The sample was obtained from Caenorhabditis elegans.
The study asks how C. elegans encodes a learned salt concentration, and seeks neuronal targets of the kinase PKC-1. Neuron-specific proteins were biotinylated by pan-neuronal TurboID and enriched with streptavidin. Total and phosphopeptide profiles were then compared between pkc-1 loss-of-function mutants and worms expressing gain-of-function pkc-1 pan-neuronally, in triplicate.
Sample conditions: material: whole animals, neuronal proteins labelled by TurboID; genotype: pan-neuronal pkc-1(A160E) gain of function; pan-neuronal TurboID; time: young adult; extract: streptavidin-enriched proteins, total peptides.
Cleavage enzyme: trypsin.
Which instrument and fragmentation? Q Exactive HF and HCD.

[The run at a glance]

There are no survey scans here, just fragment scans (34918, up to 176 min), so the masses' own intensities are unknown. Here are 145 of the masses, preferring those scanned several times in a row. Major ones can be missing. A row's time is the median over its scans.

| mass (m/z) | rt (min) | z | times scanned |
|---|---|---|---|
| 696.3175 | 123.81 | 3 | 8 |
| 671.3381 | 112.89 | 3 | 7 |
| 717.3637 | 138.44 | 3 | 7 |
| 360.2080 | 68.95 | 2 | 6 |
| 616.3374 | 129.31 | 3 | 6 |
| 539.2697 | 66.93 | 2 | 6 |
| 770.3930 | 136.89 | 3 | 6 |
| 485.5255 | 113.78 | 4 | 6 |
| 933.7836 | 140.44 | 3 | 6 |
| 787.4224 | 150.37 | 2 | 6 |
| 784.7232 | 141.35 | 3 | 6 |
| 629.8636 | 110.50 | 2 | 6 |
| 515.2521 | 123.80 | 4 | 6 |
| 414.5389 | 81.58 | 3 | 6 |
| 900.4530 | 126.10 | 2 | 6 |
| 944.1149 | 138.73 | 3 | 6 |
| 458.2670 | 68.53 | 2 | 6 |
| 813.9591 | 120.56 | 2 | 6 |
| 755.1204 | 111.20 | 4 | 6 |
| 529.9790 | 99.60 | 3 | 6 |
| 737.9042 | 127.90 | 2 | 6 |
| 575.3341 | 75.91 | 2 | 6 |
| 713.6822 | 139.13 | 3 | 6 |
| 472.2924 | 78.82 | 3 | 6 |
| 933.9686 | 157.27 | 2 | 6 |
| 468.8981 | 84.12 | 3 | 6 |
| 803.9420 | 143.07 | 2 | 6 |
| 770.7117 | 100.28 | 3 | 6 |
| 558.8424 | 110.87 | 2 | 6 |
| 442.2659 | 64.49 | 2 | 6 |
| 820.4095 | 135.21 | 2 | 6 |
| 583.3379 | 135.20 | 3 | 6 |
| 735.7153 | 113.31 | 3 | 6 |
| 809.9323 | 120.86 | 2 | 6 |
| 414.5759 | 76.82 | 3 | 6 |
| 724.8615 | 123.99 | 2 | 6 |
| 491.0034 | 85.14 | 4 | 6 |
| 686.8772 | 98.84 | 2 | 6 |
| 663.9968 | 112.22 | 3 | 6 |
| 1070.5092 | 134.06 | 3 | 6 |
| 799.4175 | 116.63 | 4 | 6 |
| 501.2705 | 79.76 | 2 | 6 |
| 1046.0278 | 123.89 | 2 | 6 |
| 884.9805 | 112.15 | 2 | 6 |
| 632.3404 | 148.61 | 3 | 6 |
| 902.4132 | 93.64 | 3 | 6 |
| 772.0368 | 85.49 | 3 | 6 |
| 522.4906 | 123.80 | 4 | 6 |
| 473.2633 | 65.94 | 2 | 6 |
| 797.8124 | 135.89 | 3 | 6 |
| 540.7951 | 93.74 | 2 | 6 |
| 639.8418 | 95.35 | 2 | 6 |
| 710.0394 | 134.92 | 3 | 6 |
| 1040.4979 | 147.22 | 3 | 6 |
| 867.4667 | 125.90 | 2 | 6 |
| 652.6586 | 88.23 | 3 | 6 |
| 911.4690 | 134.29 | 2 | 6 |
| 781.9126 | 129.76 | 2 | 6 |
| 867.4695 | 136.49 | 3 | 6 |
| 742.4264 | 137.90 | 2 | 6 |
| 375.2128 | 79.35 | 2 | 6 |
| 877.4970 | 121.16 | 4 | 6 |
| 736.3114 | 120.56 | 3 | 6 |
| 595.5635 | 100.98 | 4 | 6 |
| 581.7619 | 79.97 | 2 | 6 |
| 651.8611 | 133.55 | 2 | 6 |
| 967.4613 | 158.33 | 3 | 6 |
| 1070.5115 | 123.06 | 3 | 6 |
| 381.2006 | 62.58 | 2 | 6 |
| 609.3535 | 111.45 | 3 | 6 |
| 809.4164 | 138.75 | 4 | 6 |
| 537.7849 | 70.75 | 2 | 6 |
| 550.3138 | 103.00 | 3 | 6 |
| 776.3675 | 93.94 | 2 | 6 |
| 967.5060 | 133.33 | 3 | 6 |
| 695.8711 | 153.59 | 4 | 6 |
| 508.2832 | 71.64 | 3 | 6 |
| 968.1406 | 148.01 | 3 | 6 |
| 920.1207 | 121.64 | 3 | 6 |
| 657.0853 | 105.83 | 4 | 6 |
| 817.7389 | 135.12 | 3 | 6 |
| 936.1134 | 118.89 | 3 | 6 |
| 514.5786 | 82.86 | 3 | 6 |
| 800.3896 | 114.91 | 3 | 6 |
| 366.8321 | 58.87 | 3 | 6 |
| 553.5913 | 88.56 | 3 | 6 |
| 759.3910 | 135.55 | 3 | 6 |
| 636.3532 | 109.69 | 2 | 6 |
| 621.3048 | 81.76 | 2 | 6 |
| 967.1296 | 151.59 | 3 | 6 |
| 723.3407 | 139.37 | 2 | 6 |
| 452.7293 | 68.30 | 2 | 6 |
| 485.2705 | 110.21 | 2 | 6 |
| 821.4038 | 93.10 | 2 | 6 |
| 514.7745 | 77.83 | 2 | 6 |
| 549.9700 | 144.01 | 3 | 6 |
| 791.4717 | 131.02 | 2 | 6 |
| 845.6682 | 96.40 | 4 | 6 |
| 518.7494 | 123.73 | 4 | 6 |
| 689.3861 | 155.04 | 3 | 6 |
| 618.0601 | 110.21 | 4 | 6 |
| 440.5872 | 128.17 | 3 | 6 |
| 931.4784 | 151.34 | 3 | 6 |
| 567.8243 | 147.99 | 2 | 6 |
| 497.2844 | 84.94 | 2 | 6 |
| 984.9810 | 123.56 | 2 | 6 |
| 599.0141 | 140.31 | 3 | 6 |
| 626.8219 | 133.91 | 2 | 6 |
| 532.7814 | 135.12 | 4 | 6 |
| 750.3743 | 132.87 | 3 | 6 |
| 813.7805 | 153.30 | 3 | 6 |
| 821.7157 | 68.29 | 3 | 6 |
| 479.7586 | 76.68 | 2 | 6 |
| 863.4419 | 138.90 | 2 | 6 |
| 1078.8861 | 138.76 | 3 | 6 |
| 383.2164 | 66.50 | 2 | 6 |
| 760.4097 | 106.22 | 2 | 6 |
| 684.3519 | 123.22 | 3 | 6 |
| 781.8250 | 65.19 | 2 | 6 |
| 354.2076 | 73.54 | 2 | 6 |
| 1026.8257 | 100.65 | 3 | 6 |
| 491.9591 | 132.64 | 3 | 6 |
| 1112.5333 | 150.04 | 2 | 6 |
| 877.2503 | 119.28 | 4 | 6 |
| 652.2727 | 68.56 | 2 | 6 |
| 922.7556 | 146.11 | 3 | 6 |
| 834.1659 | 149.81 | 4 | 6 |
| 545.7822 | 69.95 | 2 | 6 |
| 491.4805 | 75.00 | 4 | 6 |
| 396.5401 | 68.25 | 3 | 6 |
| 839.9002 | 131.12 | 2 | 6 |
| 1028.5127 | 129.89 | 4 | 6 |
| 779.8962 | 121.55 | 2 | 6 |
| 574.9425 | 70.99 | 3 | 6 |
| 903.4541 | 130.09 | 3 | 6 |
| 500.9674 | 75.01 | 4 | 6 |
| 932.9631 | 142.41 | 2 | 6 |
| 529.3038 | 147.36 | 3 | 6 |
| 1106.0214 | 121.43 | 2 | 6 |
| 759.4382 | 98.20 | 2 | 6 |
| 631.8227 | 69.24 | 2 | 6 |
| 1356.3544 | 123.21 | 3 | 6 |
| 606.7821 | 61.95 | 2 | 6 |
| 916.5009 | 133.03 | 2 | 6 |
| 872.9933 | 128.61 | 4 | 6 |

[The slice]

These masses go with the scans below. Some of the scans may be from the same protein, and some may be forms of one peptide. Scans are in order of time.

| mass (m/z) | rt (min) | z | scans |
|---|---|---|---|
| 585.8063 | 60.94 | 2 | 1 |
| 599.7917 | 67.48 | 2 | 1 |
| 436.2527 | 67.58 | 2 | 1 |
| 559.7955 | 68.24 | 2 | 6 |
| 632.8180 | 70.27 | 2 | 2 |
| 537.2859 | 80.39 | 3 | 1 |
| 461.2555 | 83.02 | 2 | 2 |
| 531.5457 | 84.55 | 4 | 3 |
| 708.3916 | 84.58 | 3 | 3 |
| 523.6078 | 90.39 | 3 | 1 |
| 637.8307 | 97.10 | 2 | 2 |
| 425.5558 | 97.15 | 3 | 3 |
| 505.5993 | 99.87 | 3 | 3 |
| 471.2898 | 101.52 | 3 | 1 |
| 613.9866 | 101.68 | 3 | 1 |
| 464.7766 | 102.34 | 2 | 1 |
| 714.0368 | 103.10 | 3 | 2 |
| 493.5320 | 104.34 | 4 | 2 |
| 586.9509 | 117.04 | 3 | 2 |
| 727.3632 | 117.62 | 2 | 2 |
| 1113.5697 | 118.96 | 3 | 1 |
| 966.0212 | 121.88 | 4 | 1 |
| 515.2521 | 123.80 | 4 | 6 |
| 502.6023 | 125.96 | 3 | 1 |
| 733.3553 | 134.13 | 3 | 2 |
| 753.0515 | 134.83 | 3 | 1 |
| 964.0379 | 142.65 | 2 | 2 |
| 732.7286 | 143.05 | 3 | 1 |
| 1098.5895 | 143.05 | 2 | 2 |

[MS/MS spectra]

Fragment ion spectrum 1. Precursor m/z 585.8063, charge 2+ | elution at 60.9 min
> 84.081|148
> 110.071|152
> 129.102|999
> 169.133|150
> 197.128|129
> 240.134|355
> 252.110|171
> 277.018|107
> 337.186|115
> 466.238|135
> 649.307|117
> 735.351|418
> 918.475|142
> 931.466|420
Peptide: (pyro)-QKPVSTDVGEK
Reliability: 50%
Protein: Cell division control protein 42 homolog (cdc-42, Q05062), if the peptide is right
Annotated peaks: imm K-NH3 84.081, y1-H2O 129.102, PV-CO internal 169.133, PV internal 197.128, b2 240.134, b3 337.186, y9^2+ 466.238, y7 735.351, y9 931.466

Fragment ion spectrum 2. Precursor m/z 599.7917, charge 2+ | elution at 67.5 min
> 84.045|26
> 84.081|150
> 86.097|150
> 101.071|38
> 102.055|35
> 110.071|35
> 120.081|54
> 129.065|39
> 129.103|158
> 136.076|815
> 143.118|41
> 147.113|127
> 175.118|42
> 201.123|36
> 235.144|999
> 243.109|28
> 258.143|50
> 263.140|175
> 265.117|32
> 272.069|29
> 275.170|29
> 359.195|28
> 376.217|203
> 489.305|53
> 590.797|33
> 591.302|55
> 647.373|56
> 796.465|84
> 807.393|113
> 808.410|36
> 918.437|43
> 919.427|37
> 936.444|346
Peptide: YVEC(cam)SALTQK
Reliability: 99%
Protein: Cell division control protein 42 homolog (cdc-42, Q05062)
Annotated peaks: imm E-H2O 84.045, imm K-NH3 84.081, imm L/I 86.097, imm Q 101.071, imm E 102.055, y1-H2O 129.103, imm Y 136.076, y1 147.113, a2 235.144, y2-NH3 258.143, b2 263.140, y2 275.170, y3-NH3 359.195, y3 376.217, y4 489.305, p-H2O^2+ 590.797, y6 647.373, y7 807.393, y8-H2O 918.437, y8-NH3 919.427, y8 936.444

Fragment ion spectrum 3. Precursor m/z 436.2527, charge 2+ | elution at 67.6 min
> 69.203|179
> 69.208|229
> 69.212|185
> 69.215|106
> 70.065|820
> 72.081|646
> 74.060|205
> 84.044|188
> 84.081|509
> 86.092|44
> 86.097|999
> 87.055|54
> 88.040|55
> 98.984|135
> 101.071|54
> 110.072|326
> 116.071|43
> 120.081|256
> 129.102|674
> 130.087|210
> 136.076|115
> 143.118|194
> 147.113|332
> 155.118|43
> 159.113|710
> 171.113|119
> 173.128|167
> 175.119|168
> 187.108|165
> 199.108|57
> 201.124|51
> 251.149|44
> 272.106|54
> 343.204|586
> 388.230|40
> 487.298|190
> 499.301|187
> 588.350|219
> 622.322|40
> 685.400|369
Peptide: SVPTVNVR
Reliability: 99%
Protein: 2-oxoacid dehydrogenase acyltransferase catalytic domain-containing protein (dlat-2, O45279)
Annotated peaks: imm P 70.065, imm V 72.081, imm T 74.060, imm N 87.055, a2 159.113, PT-CO internal 171.113, TV-CO internal 173.128, y1 175.119, b2 187.108, PT internal 199.108, TV internal 201.124, y6^2+ 343.204, y3 388.230, y4 487.298, y5 588.350, y6 685.400

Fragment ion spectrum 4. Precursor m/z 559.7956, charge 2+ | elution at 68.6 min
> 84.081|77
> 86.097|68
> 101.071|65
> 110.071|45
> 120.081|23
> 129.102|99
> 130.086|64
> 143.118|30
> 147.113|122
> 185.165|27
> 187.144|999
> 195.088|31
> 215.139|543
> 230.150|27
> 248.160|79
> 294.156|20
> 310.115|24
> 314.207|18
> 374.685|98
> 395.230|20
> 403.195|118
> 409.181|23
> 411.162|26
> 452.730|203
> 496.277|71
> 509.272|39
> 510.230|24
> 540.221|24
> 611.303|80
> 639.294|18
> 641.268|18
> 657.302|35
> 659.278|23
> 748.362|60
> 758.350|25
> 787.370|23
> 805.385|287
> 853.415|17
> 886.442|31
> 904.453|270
Peptide: not identified

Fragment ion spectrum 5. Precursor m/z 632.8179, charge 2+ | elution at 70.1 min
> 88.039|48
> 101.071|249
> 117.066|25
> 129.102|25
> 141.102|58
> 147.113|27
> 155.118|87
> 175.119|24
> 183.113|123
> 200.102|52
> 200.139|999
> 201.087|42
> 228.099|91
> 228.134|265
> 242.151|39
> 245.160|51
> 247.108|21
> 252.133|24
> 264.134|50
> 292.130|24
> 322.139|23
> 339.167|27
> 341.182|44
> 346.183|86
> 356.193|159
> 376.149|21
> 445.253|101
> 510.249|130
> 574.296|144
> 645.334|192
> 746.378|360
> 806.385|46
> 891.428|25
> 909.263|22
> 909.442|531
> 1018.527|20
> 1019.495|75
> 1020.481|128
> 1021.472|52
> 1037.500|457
Peptide: NIQYTAEVNGR
Reliability: 99%
Protein: Translocon-associated protein subunit delta (trap-4, Q9U238)
Annotated peaks: imm Q 101.071, y1 175.119, a2 200.139, AE internal 201.087, b2 228.134, IQ internal 242.151, QY-CO internal 264.134, QY internal 292.130, b3-NH3 339.167, y3 346.183, b3 356.193, y4 445.253, y9-H2O^2+ 510.249, y5 574.296, y6 645.334, y7 746.378, y8-H2O 891.428, y8 909.442, y9-H2O 1019.495, y9-NH3 1020.481, y9 1037.500

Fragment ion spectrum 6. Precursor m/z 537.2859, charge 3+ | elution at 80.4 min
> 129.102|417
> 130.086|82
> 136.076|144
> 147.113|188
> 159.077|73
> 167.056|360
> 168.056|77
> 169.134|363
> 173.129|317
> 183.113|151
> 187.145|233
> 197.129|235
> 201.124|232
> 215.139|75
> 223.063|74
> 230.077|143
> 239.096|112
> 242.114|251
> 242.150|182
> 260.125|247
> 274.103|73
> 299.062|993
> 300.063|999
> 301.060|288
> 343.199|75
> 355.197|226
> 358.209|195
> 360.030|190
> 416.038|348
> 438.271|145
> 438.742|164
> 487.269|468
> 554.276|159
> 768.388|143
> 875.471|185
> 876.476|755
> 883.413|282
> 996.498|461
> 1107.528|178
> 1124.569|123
Peptide: ISATLQLDNTDYKK
Reliability: 99%
Protein: glutamate--tRNA ligase (ears-1, Q23315)
Annotated peaks: y1-H2O 129.102, y1-NH3 130.086, imm Y 136.076, y1 147.113, a2 173.129, b2-H2O 183.113, b2 201.124, SAT-H2O internal 242.114, SAT internal 260.125, TLQ internal 343.199, b4-H2O 355.197, y3 438.271, y6 768.388, y7 883.413, y8 996.498, y9-NH3 1107.528

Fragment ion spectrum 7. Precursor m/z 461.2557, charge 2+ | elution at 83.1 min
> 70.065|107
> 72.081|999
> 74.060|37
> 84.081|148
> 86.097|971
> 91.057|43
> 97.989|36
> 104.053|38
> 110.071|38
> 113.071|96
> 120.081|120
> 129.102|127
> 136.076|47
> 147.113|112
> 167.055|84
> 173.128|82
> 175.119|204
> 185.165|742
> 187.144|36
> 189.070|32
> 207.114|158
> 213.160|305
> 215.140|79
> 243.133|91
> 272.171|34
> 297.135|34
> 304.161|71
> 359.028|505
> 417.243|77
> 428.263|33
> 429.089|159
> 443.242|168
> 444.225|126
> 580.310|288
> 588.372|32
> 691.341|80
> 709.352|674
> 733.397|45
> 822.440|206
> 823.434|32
Peptide: VLEYLER
Reliability: 95%
Protein: CaDmium Responsive (cdr-4, G5EDZ7)
Annotated peaks: imm V 72.081, imm L/I 86.097, imm Y 136.076, y1 175.119, a2 185.165, b2 213.160, LE-CO internal 215.140, LE internal 243.133, y2 304.161, y3 417.243, y4 580.310, y5-H2O 691.341, y5 709.352, y6 822.440

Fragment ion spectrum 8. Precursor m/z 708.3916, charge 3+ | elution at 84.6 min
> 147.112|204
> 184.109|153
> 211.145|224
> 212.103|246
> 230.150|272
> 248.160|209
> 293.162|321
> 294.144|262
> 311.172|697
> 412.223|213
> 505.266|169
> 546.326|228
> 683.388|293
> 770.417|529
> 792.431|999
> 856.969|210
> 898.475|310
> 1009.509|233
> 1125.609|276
Peptide: NPVTKPLFTVQQSHGGLATK
Reliability: 99%
Protein: Translocon-associated protein subunit delta (trap-4, Q9U238)
Annotated peaks: y1 147.112, a2 184.109, PL internal 211.145, b2 212.103, y2-H2O 230.150, y2 248.160, b3-H2O 293.162, b3-NH3 294.144, b3 311.172, b4 412.223, y10-NH3^2+ 505.266, y6 546.326, y7 683.388, y8 770.417, y15^2+ 792.431, y9 898.475, y10-NH3 1009.509, y11 1125.609

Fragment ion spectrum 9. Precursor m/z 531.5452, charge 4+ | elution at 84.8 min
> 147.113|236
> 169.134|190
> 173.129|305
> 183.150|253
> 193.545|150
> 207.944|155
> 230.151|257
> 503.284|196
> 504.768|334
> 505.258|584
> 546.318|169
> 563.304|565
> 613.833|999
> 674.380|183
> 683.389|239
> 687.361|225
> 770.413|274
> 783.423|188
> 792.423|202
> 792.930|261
Same neutral mass as scan 8, in a different charge state and at about the same time. The peaks in common include scan 8's y1, y6, y7, y8 and y15^2+.
Peptide: NPVTKPLFTVQQSHGGLATK
Reliability: 90%
Protein: Translocon-associated protein subunit delta (trap-4, Q9U238)
Annotated peaks: y1 147.113, y2-H2O 230.151, y10-H2O^2+ 504.768, y10-NH3^2+ 505.258, y6 546.318, y11^2+ 563.304, y12^2+ 613.833, y7 683.389, y13^2+ 687.361, y8 770.413, y15-H2O^2+ 783.423, y15^2+ 792.423, y15^2+ isotope 792.930

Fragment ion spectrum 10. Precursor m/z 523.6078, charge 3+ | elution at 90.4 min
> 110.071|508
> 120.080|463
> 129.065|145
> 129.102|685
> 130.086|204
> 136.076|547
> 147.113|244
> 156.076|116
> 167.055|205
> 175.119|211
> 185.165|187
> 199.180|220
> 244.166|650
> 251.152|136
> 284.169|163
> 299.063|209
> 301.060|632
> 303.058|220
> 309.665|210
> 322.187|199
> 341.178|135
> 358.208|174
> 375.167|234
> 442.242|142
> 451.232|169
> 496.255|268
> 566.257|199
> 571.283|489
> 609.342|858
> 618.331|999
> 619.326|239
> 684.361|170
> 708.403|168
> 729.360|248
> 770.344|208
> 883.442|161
Peptide: KGFYIVDQPYNPK
Reliability: 99%
Protein: glutamate--tRNA ligase (ears-1, Q23315)
Annotated peaks: imm F 120.080, y1-H2O 129.102, y1-NH3 130.086, imm Y 136.076, y1 147.113, y2 244.166, y5^2+ 309.665, y3-NH3 341.178, y3 358.208, PYN internal 375.167, b4 496.255, b5 609.342, y5 618.331, b6 708.403, y6-NH3 729.360

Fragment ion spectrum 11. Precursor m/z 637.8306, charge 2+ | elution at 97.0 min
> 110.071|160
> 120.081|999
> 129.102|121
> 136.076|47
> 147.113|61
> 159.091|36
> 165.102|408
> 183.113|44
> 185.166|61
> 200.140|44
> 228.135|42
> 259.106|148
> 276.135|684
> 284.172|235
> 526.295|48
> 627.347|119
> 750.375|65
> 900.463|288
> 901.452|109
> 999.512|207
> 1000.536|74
Peptide: FQVSWTLEHK
Reliability: 99%
Protein: Translocon-associated protein subunit delta (trap-4, Q9U238)
Annotated peaks: imm H 110.071, imm F 120.081, y1-H2O 129.102, y1 147.113, imm W 159.091, QV-CO internal 200.140, QV internal 228.135, b2-NH3 259.106, b2 276.135, y2 284.172, y4 526.295, y5 627.347, y7 900.463, y8 999.512

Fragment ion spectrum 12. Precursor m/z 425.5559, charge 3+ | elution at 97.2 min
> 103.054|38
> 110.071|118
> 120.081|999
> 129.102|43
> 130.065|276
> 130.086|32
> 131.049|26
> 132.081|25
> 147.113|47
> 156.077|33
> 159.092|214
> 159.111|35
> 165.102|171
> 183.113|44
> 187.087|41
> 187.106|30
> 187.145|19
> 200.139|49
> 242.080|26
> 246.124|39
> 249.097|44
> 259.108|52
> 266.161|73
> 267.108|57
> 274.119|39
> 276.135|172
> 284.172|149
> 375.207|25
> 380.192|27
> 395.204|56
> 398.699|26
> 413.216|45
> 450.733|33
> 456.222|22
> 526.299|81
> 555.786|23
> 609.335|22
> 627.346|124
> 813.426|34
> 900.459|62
The same neutral mass as scan 11, in a different charge state and at about the same time. Shared peaks include that scan's b2, y1, y2, y4, y5 and y7.
Peptide: FQVSWTLEHK
Reliability: 99%
Protein: Translocon-associated protein subunit delta (trap-4, Q9U238)
Annotated peaks: imm H 110.071, imm F 120.081, y1-H2O 129.102, y1-NH3 130.086, y1 147.113, imm W 159.092, VS-CO internal 159.111, VS internal 187.106, SW-CO internal 246.124, EH-H2O internal 249.097, b2-NH3 259.108, y2-H2O 266.161, EH internal 267.108, SW internal 274.119, b2 276.135, y2 284.172, b3 375.207, LEH internal 380.192, y3-H2O 395.204, y6-NH3^2+ 398.699, y3 413.216, y7^2+ 450.733, y4 526.299, y9-NH3^2+ 555.786, y5-H2O 609.335, y5 627.346, y6 813.426, y7 900.459

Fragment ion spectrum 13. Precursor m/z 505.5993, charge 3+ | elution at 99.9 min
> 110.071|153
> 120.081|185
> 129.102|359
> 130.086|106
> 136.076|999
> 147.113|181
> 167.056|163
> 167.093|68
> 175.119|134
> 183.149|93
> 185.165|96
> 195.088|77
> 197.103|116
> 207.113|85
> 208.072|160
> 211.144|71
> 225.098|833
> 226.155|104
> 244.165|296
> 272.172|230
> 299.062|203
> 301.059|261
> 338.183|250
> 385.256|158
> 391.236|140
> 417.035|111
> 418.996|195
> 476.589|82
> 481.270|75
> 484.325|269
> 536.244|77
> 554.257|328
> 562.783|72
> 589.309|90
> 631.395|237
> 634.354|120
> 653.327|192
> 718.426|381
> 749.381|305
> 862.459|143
Peptide: SHLTDVLDKDFPK
Reliability: 99%
Protein: CaDmium Responsive (cdr-4, G5EDZ7)
Annotated peaks: imm H 110.071, imm F 120.081, y1-H2O 129.102, y1-NH3 130.086, y1 147.113, a2 197.103, b2 225.098, y2-H2O 226.155, y2 244.165, b3 338.183, y3 391.236, y12^3+ 476.589, y8^2+ 481.270, b5-H2O 536.244, b5 554.257, b10^2+ 562.783, y10^2+ 589.309, y5 634.354, b6 653.327, y6 749.381, y7 862.459

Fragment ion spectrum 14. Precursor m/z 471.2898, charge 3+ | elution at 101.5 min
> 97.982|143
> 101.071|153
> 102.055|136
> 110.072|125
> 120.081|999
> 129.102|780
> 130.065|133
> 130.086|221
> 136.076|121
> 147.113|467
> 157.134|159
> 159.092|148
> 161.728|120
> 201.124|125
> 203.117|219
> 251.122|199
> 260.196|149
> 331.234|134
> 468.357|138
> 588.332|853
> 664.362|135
Peptide: KLLLEQVDAAALK
Reliability: 90%
Protein: glutamate--tRNA ligase (ears-1, Q23315)
Annotated peaks: imm Q 101.071, imm E 102.055, y1-H2O 129.102, y1-NH3 130.086, y1 147.113, y2 260.196, y3 331.234, b4 468.357, y6 588.332

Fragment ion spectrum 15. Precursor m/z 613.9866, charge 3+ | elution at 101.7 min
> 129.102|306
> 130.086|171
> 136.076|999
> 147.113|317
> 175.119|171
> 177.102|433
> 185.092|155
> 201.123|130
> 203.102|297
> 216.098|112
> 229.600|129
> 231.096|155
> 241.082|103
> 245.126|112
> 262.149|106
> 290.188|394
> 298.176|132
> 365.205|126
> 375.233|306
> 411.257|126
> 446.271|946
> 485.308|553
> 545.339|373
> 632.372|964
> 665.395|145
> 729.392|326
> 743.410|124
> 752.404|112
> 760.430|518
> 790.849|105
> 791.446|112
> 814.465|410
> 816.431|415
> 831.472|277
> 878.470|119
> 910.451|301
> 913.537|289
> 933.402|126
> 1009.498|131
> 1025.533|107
Peptide: IPSLPDEQEAQSVALSR
Reliability: 99%
Protein: CaDmium Responsive (cdr-4, G5EDZ7)
Annotated peaks: y1 175.119, y2-NH3 245.126, y2 262.149, b3 298.176, y3 375.233, b4 411.257, y4 446.271, y5 545.339, y6 632.372, y7-NH3 743.410, y7 760.430, y8 831.472, b9 1009.498
Probable second peptide in the scan: AKVDLSTVVLSPM(ox)PGAIK, charge 3, m/z 614.69; its peaks: y1 147.113, y5 485.308, y7 729.392, b8 814.465, y8 816.431, b9 913.537

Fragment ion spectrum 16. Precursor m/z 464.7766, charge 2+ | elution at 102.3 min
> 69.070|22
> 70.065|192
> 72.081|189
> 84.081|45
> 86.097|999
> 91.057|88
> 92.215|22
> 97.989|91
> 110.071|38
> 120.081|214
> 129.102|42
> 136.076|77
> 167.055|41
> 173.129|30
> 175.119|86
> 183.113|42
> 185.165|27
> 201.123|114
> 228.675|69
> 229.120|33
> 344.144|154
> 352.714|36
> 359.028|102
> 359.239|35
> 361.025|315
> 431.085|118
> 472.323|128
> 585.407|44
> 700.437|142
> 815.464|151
Peptide: IDDILALR
Reliability: 85%
Competing matches: LDDIIALR - 15%
I/L variants: identical fragment masses.
Protein: 2-oxoacid dehydrogenase acyltransferase catalytic domain-containing protein (dlat-2, O45279)
Annotated peaks for the first candidate: imm L/I 86.097, y1 175.119, a2 201.123, b2 229.120, b3 344.144, y3 359.239, y4 472.323, y5 585.407, y6 700.437, y7 815.464

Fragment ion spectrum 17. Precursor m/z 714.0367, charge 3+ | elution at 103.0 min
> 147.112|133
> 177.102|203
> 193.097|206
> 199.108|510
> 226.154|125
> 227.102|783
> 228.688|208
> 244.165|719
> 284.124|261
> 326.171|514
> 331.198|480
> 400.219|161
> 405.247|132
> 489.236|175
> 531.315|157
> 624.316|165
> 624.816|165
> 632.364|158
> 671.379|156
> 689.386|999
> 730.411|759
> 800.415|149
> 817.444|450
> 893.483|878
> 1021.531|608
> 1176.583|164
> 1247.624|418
Peptide: no confident match

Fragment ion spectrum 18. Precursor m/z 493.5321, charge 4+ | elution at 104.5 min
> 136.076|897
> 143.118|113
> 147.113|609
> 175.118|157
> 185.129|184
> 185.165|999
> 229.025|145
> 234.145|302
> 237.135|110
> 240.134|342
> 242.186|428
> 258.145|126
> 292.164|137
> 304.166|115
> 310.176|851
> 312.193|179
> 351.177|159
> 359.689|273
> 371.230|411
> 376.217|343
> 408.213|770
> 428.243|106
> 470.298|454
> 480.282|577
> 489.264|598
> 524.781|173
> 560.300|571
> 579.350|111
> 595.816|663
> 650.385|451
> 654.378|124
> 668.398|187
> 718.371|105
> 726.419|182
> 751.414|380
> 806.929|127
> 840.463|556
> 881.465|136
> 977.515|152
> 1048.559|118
Peptide: VLKEPTLAAAHNFVGLYK
Reliability: 99%
Protein: glutamate--tRNA ligase (ears-1, Q23315)
Annotated peaks: imm Y 136.076, y1 147.113, LA internal 185.129, a2 185.165, KE-H2O internal 240.134, LK internal 242.186, KE internal 258.145, y2-H2O 292.164, FVG internal 304.166, y2 310.176, PTL internal 312.193, AAAH internal 351.177, LKE internal 371.230, b4 470.298, y4 480.282, y8^2+ 489.264, y9^2+ 524.781, y10^2+ 560.300, y5 579.350, y11^2+ 595.816, b6-H2O 650.385, b6 668.398, y6 726.419, y14^2+ 751.414, y15-H2O^2+ 806.929, y7 840.463, y8 977.515, y9 1048.559

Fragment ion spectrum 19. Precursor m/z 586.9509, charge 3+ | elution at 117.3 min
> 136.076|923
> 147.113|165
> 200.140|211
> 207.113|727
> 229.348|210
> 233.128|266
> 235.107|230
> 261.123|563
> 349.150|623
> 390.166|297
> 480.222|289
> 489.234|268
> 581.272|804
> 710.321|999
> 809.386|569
Peptide: AYNIPYEVVETSMSR
Reliability: 90%
Protein: CaDmium Responsive (cdr-4, G5EDZ7)
Annotated peaks: imm Y 136.076, a2 207.113, PY-CO internal 233.128, b2 235.107, PY internal 261.123, b3 349.150, PYE internal 390.166, y4 480.222, PYEV internal 489.234, y5 581.272, y6 710.321, y7 809.386

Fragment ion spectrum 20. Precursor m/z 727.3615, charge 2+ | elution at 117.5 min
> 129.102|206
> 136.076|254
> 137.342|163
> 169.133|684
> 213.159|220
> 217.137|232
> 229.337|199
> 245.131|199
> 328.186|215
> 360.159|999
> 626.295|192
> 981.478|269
Peptide: LMDLVQQAMNYK
Reliability: 90%
Protein: Small nuclear ribonucleoprotein associated homolog 13 (snu-13, Q21568)
Annotated peaks: y1-H2O 129.102, imm Y 136.076, LV internal 213.159, a2 217.137, b2 245.131, DLV internal 328.186, b3 360.159, y5 626.295, y8 981.478

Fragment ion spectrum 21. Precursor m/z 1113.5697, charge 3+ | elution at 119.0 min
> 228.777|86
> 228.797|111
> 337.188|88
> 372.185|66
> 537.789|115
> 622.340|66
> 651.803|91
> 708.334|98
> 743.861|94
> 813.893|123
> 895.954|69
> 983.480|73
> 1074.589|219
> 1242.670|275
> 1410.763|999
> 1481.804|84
Peptide: DATGSDYKPAPAQLAASAAAAPAPAPAFDEAALLK
Reliability: 60%
Protein: glutamate--tRNA ligase (ears-1, Q23315), if the peptide is right
Annotated peaks: PAPA internal 337.188, y10^2+ 537.789, b13^2+ 651.803, b14^2+ 708.334, b15^2+ 743.861, b17-H2O^2+ 813.893, y10 1074.589, y12 1242.670, y14 1410.763, y15 1481.804

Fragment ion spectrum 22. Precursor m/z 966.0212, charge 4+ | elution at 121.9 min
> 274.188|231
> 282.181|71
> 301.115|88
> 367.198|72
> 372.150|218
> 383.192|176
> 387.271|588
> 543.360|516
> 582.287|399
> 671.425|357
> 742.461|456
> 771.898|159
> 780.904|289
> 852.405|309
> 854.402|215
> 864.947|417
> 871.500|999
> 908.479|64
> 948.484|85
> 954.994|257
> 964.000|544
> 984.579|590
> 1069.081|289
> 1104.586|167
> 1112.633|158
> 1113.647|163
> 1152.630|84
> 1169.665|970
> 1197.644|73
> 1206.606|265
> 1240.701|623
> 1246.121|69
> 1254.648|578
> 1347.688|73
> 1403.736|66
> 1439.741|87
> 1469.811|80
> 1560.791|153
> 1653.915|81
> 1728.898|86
Peptide: EVTGSDHKPGVVPVSAPAPTPLAGGADIAGQIEAQGVLVR
Reliability: 90%
Protein: glutamate--tRNA ligase (ears-1, Q23315)
Annotated peaks: y2 274.188, PLA internal 282.181, GGAD internal 301.115, PAPT internal 367.198, y3 387.271, y5 543.360, y6 671.425, y7 742.461, b16-H2O^2+ 771.898, b16^2+ 780.904, b8 854.402, b18^2+ 864.947, y8 871.500, b20-H2O^2+ 954.994, b20^2+ 964.000, y9 984.579, b22^2+ 1069.081, b23^2+ 1104.586, y10 1112.633, y11-NH3 1152.630, y11 1169.665, b12 1206.606, y12 1240.701, b27-NH3^2+ 1246.121, b27^2+ 1254.648, b16 1560.791, y17 1653.915, b18 1728.898

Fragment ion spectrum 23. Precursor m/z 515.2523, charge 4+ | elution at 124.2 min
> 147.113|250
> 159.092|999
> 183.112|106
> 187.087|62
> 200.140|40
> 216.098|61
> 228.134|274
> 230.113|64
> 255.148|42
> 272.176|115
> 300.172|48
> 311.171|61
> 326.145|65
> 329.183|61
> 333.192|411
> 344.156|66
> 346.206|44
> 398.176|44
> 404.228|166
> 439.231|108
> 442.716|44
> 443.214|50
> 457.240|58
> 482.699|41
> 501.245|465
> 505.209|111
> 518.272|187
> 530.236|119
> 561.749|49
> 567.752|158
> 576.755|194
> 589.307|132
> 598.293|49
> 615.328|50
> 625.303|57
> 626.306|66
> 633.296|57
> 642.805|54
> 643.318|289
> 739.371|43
Peptide: no confident match

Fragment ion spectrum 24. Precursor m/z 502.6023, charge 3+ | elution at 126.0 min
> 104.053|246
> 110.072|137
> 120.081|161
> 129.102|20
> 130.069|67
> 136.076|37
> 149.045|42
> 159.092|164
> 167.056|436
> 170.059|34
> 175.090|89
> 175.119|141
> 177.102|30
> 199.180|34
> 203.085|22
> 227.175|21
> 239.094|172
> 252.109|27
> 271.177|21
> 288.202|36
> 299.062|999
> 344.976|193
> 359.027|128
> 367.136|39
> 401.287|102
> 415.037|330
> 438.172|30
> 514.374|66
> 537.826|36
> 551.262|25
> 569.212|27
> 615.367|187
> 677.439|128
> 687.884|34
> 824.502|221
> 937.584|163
Peptide: MADNHLFYILIR
Reliability: 99%
Protein: CaDmium Responsive (cdr-4, G5EDZ7)
Annotated peaks: imm M 104.053, imm H 110.072, imm F 120.081, imm Y 136.076, a2 175.090, y1 175.119, b2 203.085, y2-NH3 271.177, y2 288.202, DNH internal 367.136, y3 401.287, ADNH internal 438.172, y4 514.374, y8^2+ 537.826, b5 569.212, y5 677.439, y11^2+ 687.884, y6 824.502, y7 937.584

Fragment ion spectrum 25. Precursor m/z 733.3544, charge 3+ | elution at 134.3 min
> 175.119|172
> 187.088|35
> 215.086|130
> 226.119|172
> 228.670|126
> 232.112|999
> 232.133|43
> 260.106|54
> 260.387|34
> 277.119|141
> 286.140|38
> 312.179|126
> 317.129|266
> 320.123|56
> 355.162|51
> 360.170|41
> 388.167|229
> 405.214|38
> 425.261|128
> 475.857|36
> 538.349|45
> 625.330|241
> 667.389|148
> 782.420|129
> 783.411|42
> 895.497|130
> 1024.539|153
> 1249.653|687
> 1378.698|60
Peptide: C(cam)VGAIGDFEPQELDELLHR
Reliability: 99%
Protein: CaDmium Responsive (cdr-4, G5EDZ7)
Annotated peaks: y1 175.119, PQ internal 226.119, a2 232.112, b2 260.106, FE internal 277.119, IGD internal 286.140, y2 312.179, b3 317.129, GDF internal 320.123, EPQ internal 355.162, a4 360.170, b4 388.167, y3 425.261, y4 538.349, y10^2+ 625.330, y5 667.389, y6 782.420, y7 895.497, y8 1024.539, y10 1249.653, y11 1378.698

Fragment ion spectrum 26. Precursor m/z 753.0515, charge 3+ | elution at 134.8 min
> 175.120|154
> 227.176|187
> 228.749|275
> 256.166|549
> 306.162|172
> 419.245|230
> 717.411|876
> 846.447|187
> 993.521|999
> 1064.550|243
Peptide: AALLNQYYQQAFEGQLIMR
Reliability: 90%
Protein: glutamate--tRNA ligase (ears-1, Q23315)
Annotated peaks: y1 175.120, LL internal 227.176, b3 256.166, y2 306.162, y3 419.245, y6 717.411, y7 846.447, y8 993.521, y9 1064.550

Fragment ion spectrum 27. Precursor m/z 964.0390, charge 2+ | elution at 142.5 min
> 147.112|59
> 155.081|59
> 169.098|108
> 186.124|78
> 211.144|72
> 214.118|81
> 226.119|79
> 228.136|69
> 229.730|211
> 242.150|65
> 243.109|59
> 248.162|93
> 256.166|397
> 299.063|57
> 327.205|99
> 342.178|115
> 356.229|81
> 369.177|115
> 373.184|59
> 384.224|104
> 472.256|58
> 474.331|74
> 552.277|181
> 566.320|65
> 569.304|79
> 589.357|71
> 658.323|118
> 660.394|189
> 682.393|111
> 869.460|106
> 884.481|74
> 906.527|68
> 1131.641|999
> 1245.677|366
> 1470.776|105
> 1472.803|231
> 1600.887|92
Peptide: AALAGANLNPQFVADLLTK
Reliability: 99%
Protein: HEAT repeat-containing protein 1 homolog (toe-1, Q23495)
Annotated peaks: y1 147.112, PQ internal 226.119, NL internal 228.136, LAG internal 242.150, GAN internal 243.109, y2 248.162, b3 256.166, b4 327.205, NLN internal 342.178, a5 356.229, b5 384.224, PQFV internal 472.256, y4 474.331, b7-NH3 552.277, y10^2+ 566.320, b7 569.304, y5 589.357, PQFVAD internal 658.323, y6 660.394, b8 682.393, y17-NH3^2+ 884.481, y8 906.527, y10 1131.641, y11 1245.677, y13 1472.803, y15 1600.887

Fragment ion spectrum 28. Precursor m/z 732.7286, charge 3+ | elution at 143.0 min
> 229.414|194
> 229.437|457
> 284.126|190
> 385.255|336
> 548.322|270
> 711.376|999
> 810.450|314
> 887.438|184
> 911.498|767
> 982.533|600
Peptide: ITPADATVFGQLATVYYPIR
Reliability: 90%
Protein: CaDmium Responsive (cdr-4, G5EDZ7)
Annotated peaks: PAD internal 284.126, y3 385.255, y4 548.322, y5 711.376, y6 810.450, y7 911.498, y8 982.533

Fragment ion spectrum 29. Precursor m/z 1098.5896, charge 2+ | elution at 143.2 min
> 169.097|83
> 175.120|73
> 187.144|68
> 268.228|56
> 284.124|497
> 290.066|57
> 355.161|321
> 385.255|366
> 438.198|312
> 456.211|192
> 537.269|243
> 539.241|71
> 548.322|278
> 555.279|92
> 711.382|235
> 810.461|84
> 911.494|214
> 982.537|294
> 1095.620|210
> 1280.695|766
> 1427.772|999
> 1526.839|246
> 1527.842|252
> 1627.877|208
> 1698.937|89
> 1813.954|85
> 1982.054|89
Same neutral mass as scan 28, in a different charge state and at about the same time. Recurring here: scan 28's y3, y4, y5, y6, y7 and y8.
Peptide: ITPADATVFGQLATVYYPIR
Reliability: 99%
Protein: CaDmium Responsive (cdr-4, G5EDZ7)
Annotated peaks: PA internal 169.097, y1 175.120, a2 187.144, PAD internal 284.124, PADA internal 355.161, y3 385.255, PADAT internal 456.211, YYPI internal 537.269, y4 548.322, PADATV internal 555.279, y5 711.382, y6 810.461, y7 911.494, y8 982.537, y9 1095.620, y11 1280.695, y12 1427.772, y13 1526.839, y13 isotope 1527.842, y14 1627.877, y15 1698.937, y16 1813.954, y18 1982.054

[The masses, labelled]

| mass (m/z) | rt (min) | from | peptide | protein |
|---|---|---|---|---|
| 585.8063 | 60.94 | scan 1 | (pyro)-QKPVSTDVGEK (uncertain) | cdc-42, if the peptide is right |
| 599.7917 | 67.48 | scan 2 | YVEC(cam)SALTQK | cdc-42 |
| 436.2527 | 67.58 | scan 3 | SVPTVNVR | dlat-2 |
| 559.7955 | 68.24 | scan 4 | unknown | - |
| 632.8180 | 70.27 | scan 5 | NIQYTAEVNGR | trap-4 |
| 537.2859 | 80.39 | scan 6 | ISATLQLDNTDYKK | ears-1 |
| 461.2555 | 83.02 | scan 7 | VLEYLER | cdr-4 |
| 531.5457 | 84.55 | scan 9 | NPVTKPLFTVQQSHGGLATK | trap-4 |
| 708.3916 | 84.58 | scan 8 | NPVTKPLFTVQQSHGGLATK | trap-4 |
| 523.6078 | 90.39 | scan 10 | KGFYIVDQPYNPK | ears-1 |
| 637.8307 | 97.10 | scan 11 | FQVSWTLEHK | trap-4 |
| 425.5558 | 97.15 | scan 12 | FQVSWTLEHK | trap-4 |
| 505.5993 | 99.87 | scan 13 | SHLTDVLDKDFPK | cdr-4 |
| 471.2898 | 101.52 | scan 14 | KLLLEQVDAAALK | ears-1 |
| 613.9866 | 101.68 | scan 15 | IPSLPDEQEAQSVALSR | cdr-4 |
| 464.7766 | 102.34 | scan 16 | IDDILALR | dlat-2 |
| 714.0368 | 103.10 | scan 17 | unknown | - |
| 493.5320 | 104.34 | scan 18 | VLKEPTLAAAHNFVGLYK | ears-1 |
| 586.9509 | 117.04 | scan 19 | AYNIPYEVVETSMSR | cdr-4 |
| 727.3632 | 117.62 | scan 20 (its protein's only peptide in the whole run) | LMDLVQQAMNYK | snu-13 (rests on one peptide) |
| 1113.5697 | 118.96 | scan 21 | DATGSDYKPAPAQLAASAAAAPAPAPAFDEAALLK (uncertain) | ears-1, if the peptide is right |
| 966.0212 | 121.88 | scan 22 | EVTGSDHKPGVVPVSAPAPTPLAGGADIAGQIEAQGVLVR | ears-1 |
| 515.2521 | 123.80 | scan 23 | unknown | - |
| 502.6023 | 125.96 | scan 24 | MADNHLFYILIR | cdr-4 |
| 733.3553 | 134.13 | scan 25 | C(cam)VGAIGDFEPQELDELLHR | cdr-4 |
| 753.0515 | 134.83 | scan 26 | AALLNQYYQQAFEGQLIMR | ears-1 |
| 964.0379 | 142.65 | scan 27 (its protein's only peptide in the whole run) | AALAGANLNPQFVADLLTK | toe-1 (rests on one peptide) |
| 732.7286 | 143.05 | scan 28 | ITPADATVFGQLATVYYPIR | cdr-4 |
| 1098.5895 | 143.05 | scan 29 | ITPADATVFGQLATVYYPIR | cdr-4 |

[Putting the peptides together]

- Scans 3 and 16: 2 peptides of 2-oxoacid dehydrogenase acyltransferase catalytic domain-containing protein (dlat-2, O45279). These scans cover residues 134-141 and 167-174 of its 337 residues.
- Scans 5, 8, 9, 11 and 12: 3 peptides of Translocon-associated protein subunit delta (trap-4, Q9U238). These scans cover residues 56-66, 79-88 and 111-130 of its 159 residues.
- Scans 6, 10, 14, 18, 22 and 26: 6 peptides of glutamate--tRNA ligase (ears-1, Q23315). These scans cover residues 144-161, 213-231, 547-559, 587-600, 674-686 and 918-957 of its 1149 residues. Scan 21 may belong here too.
- Scans 7, 13, 15, 19, 24, 25, 28 and 29: 7 peptides of CaDmium Responsive (cdr-4, G5EDZ7). These scans cover residues 73-87, 119-147, 189-207 and 226-265 of its 277 residues.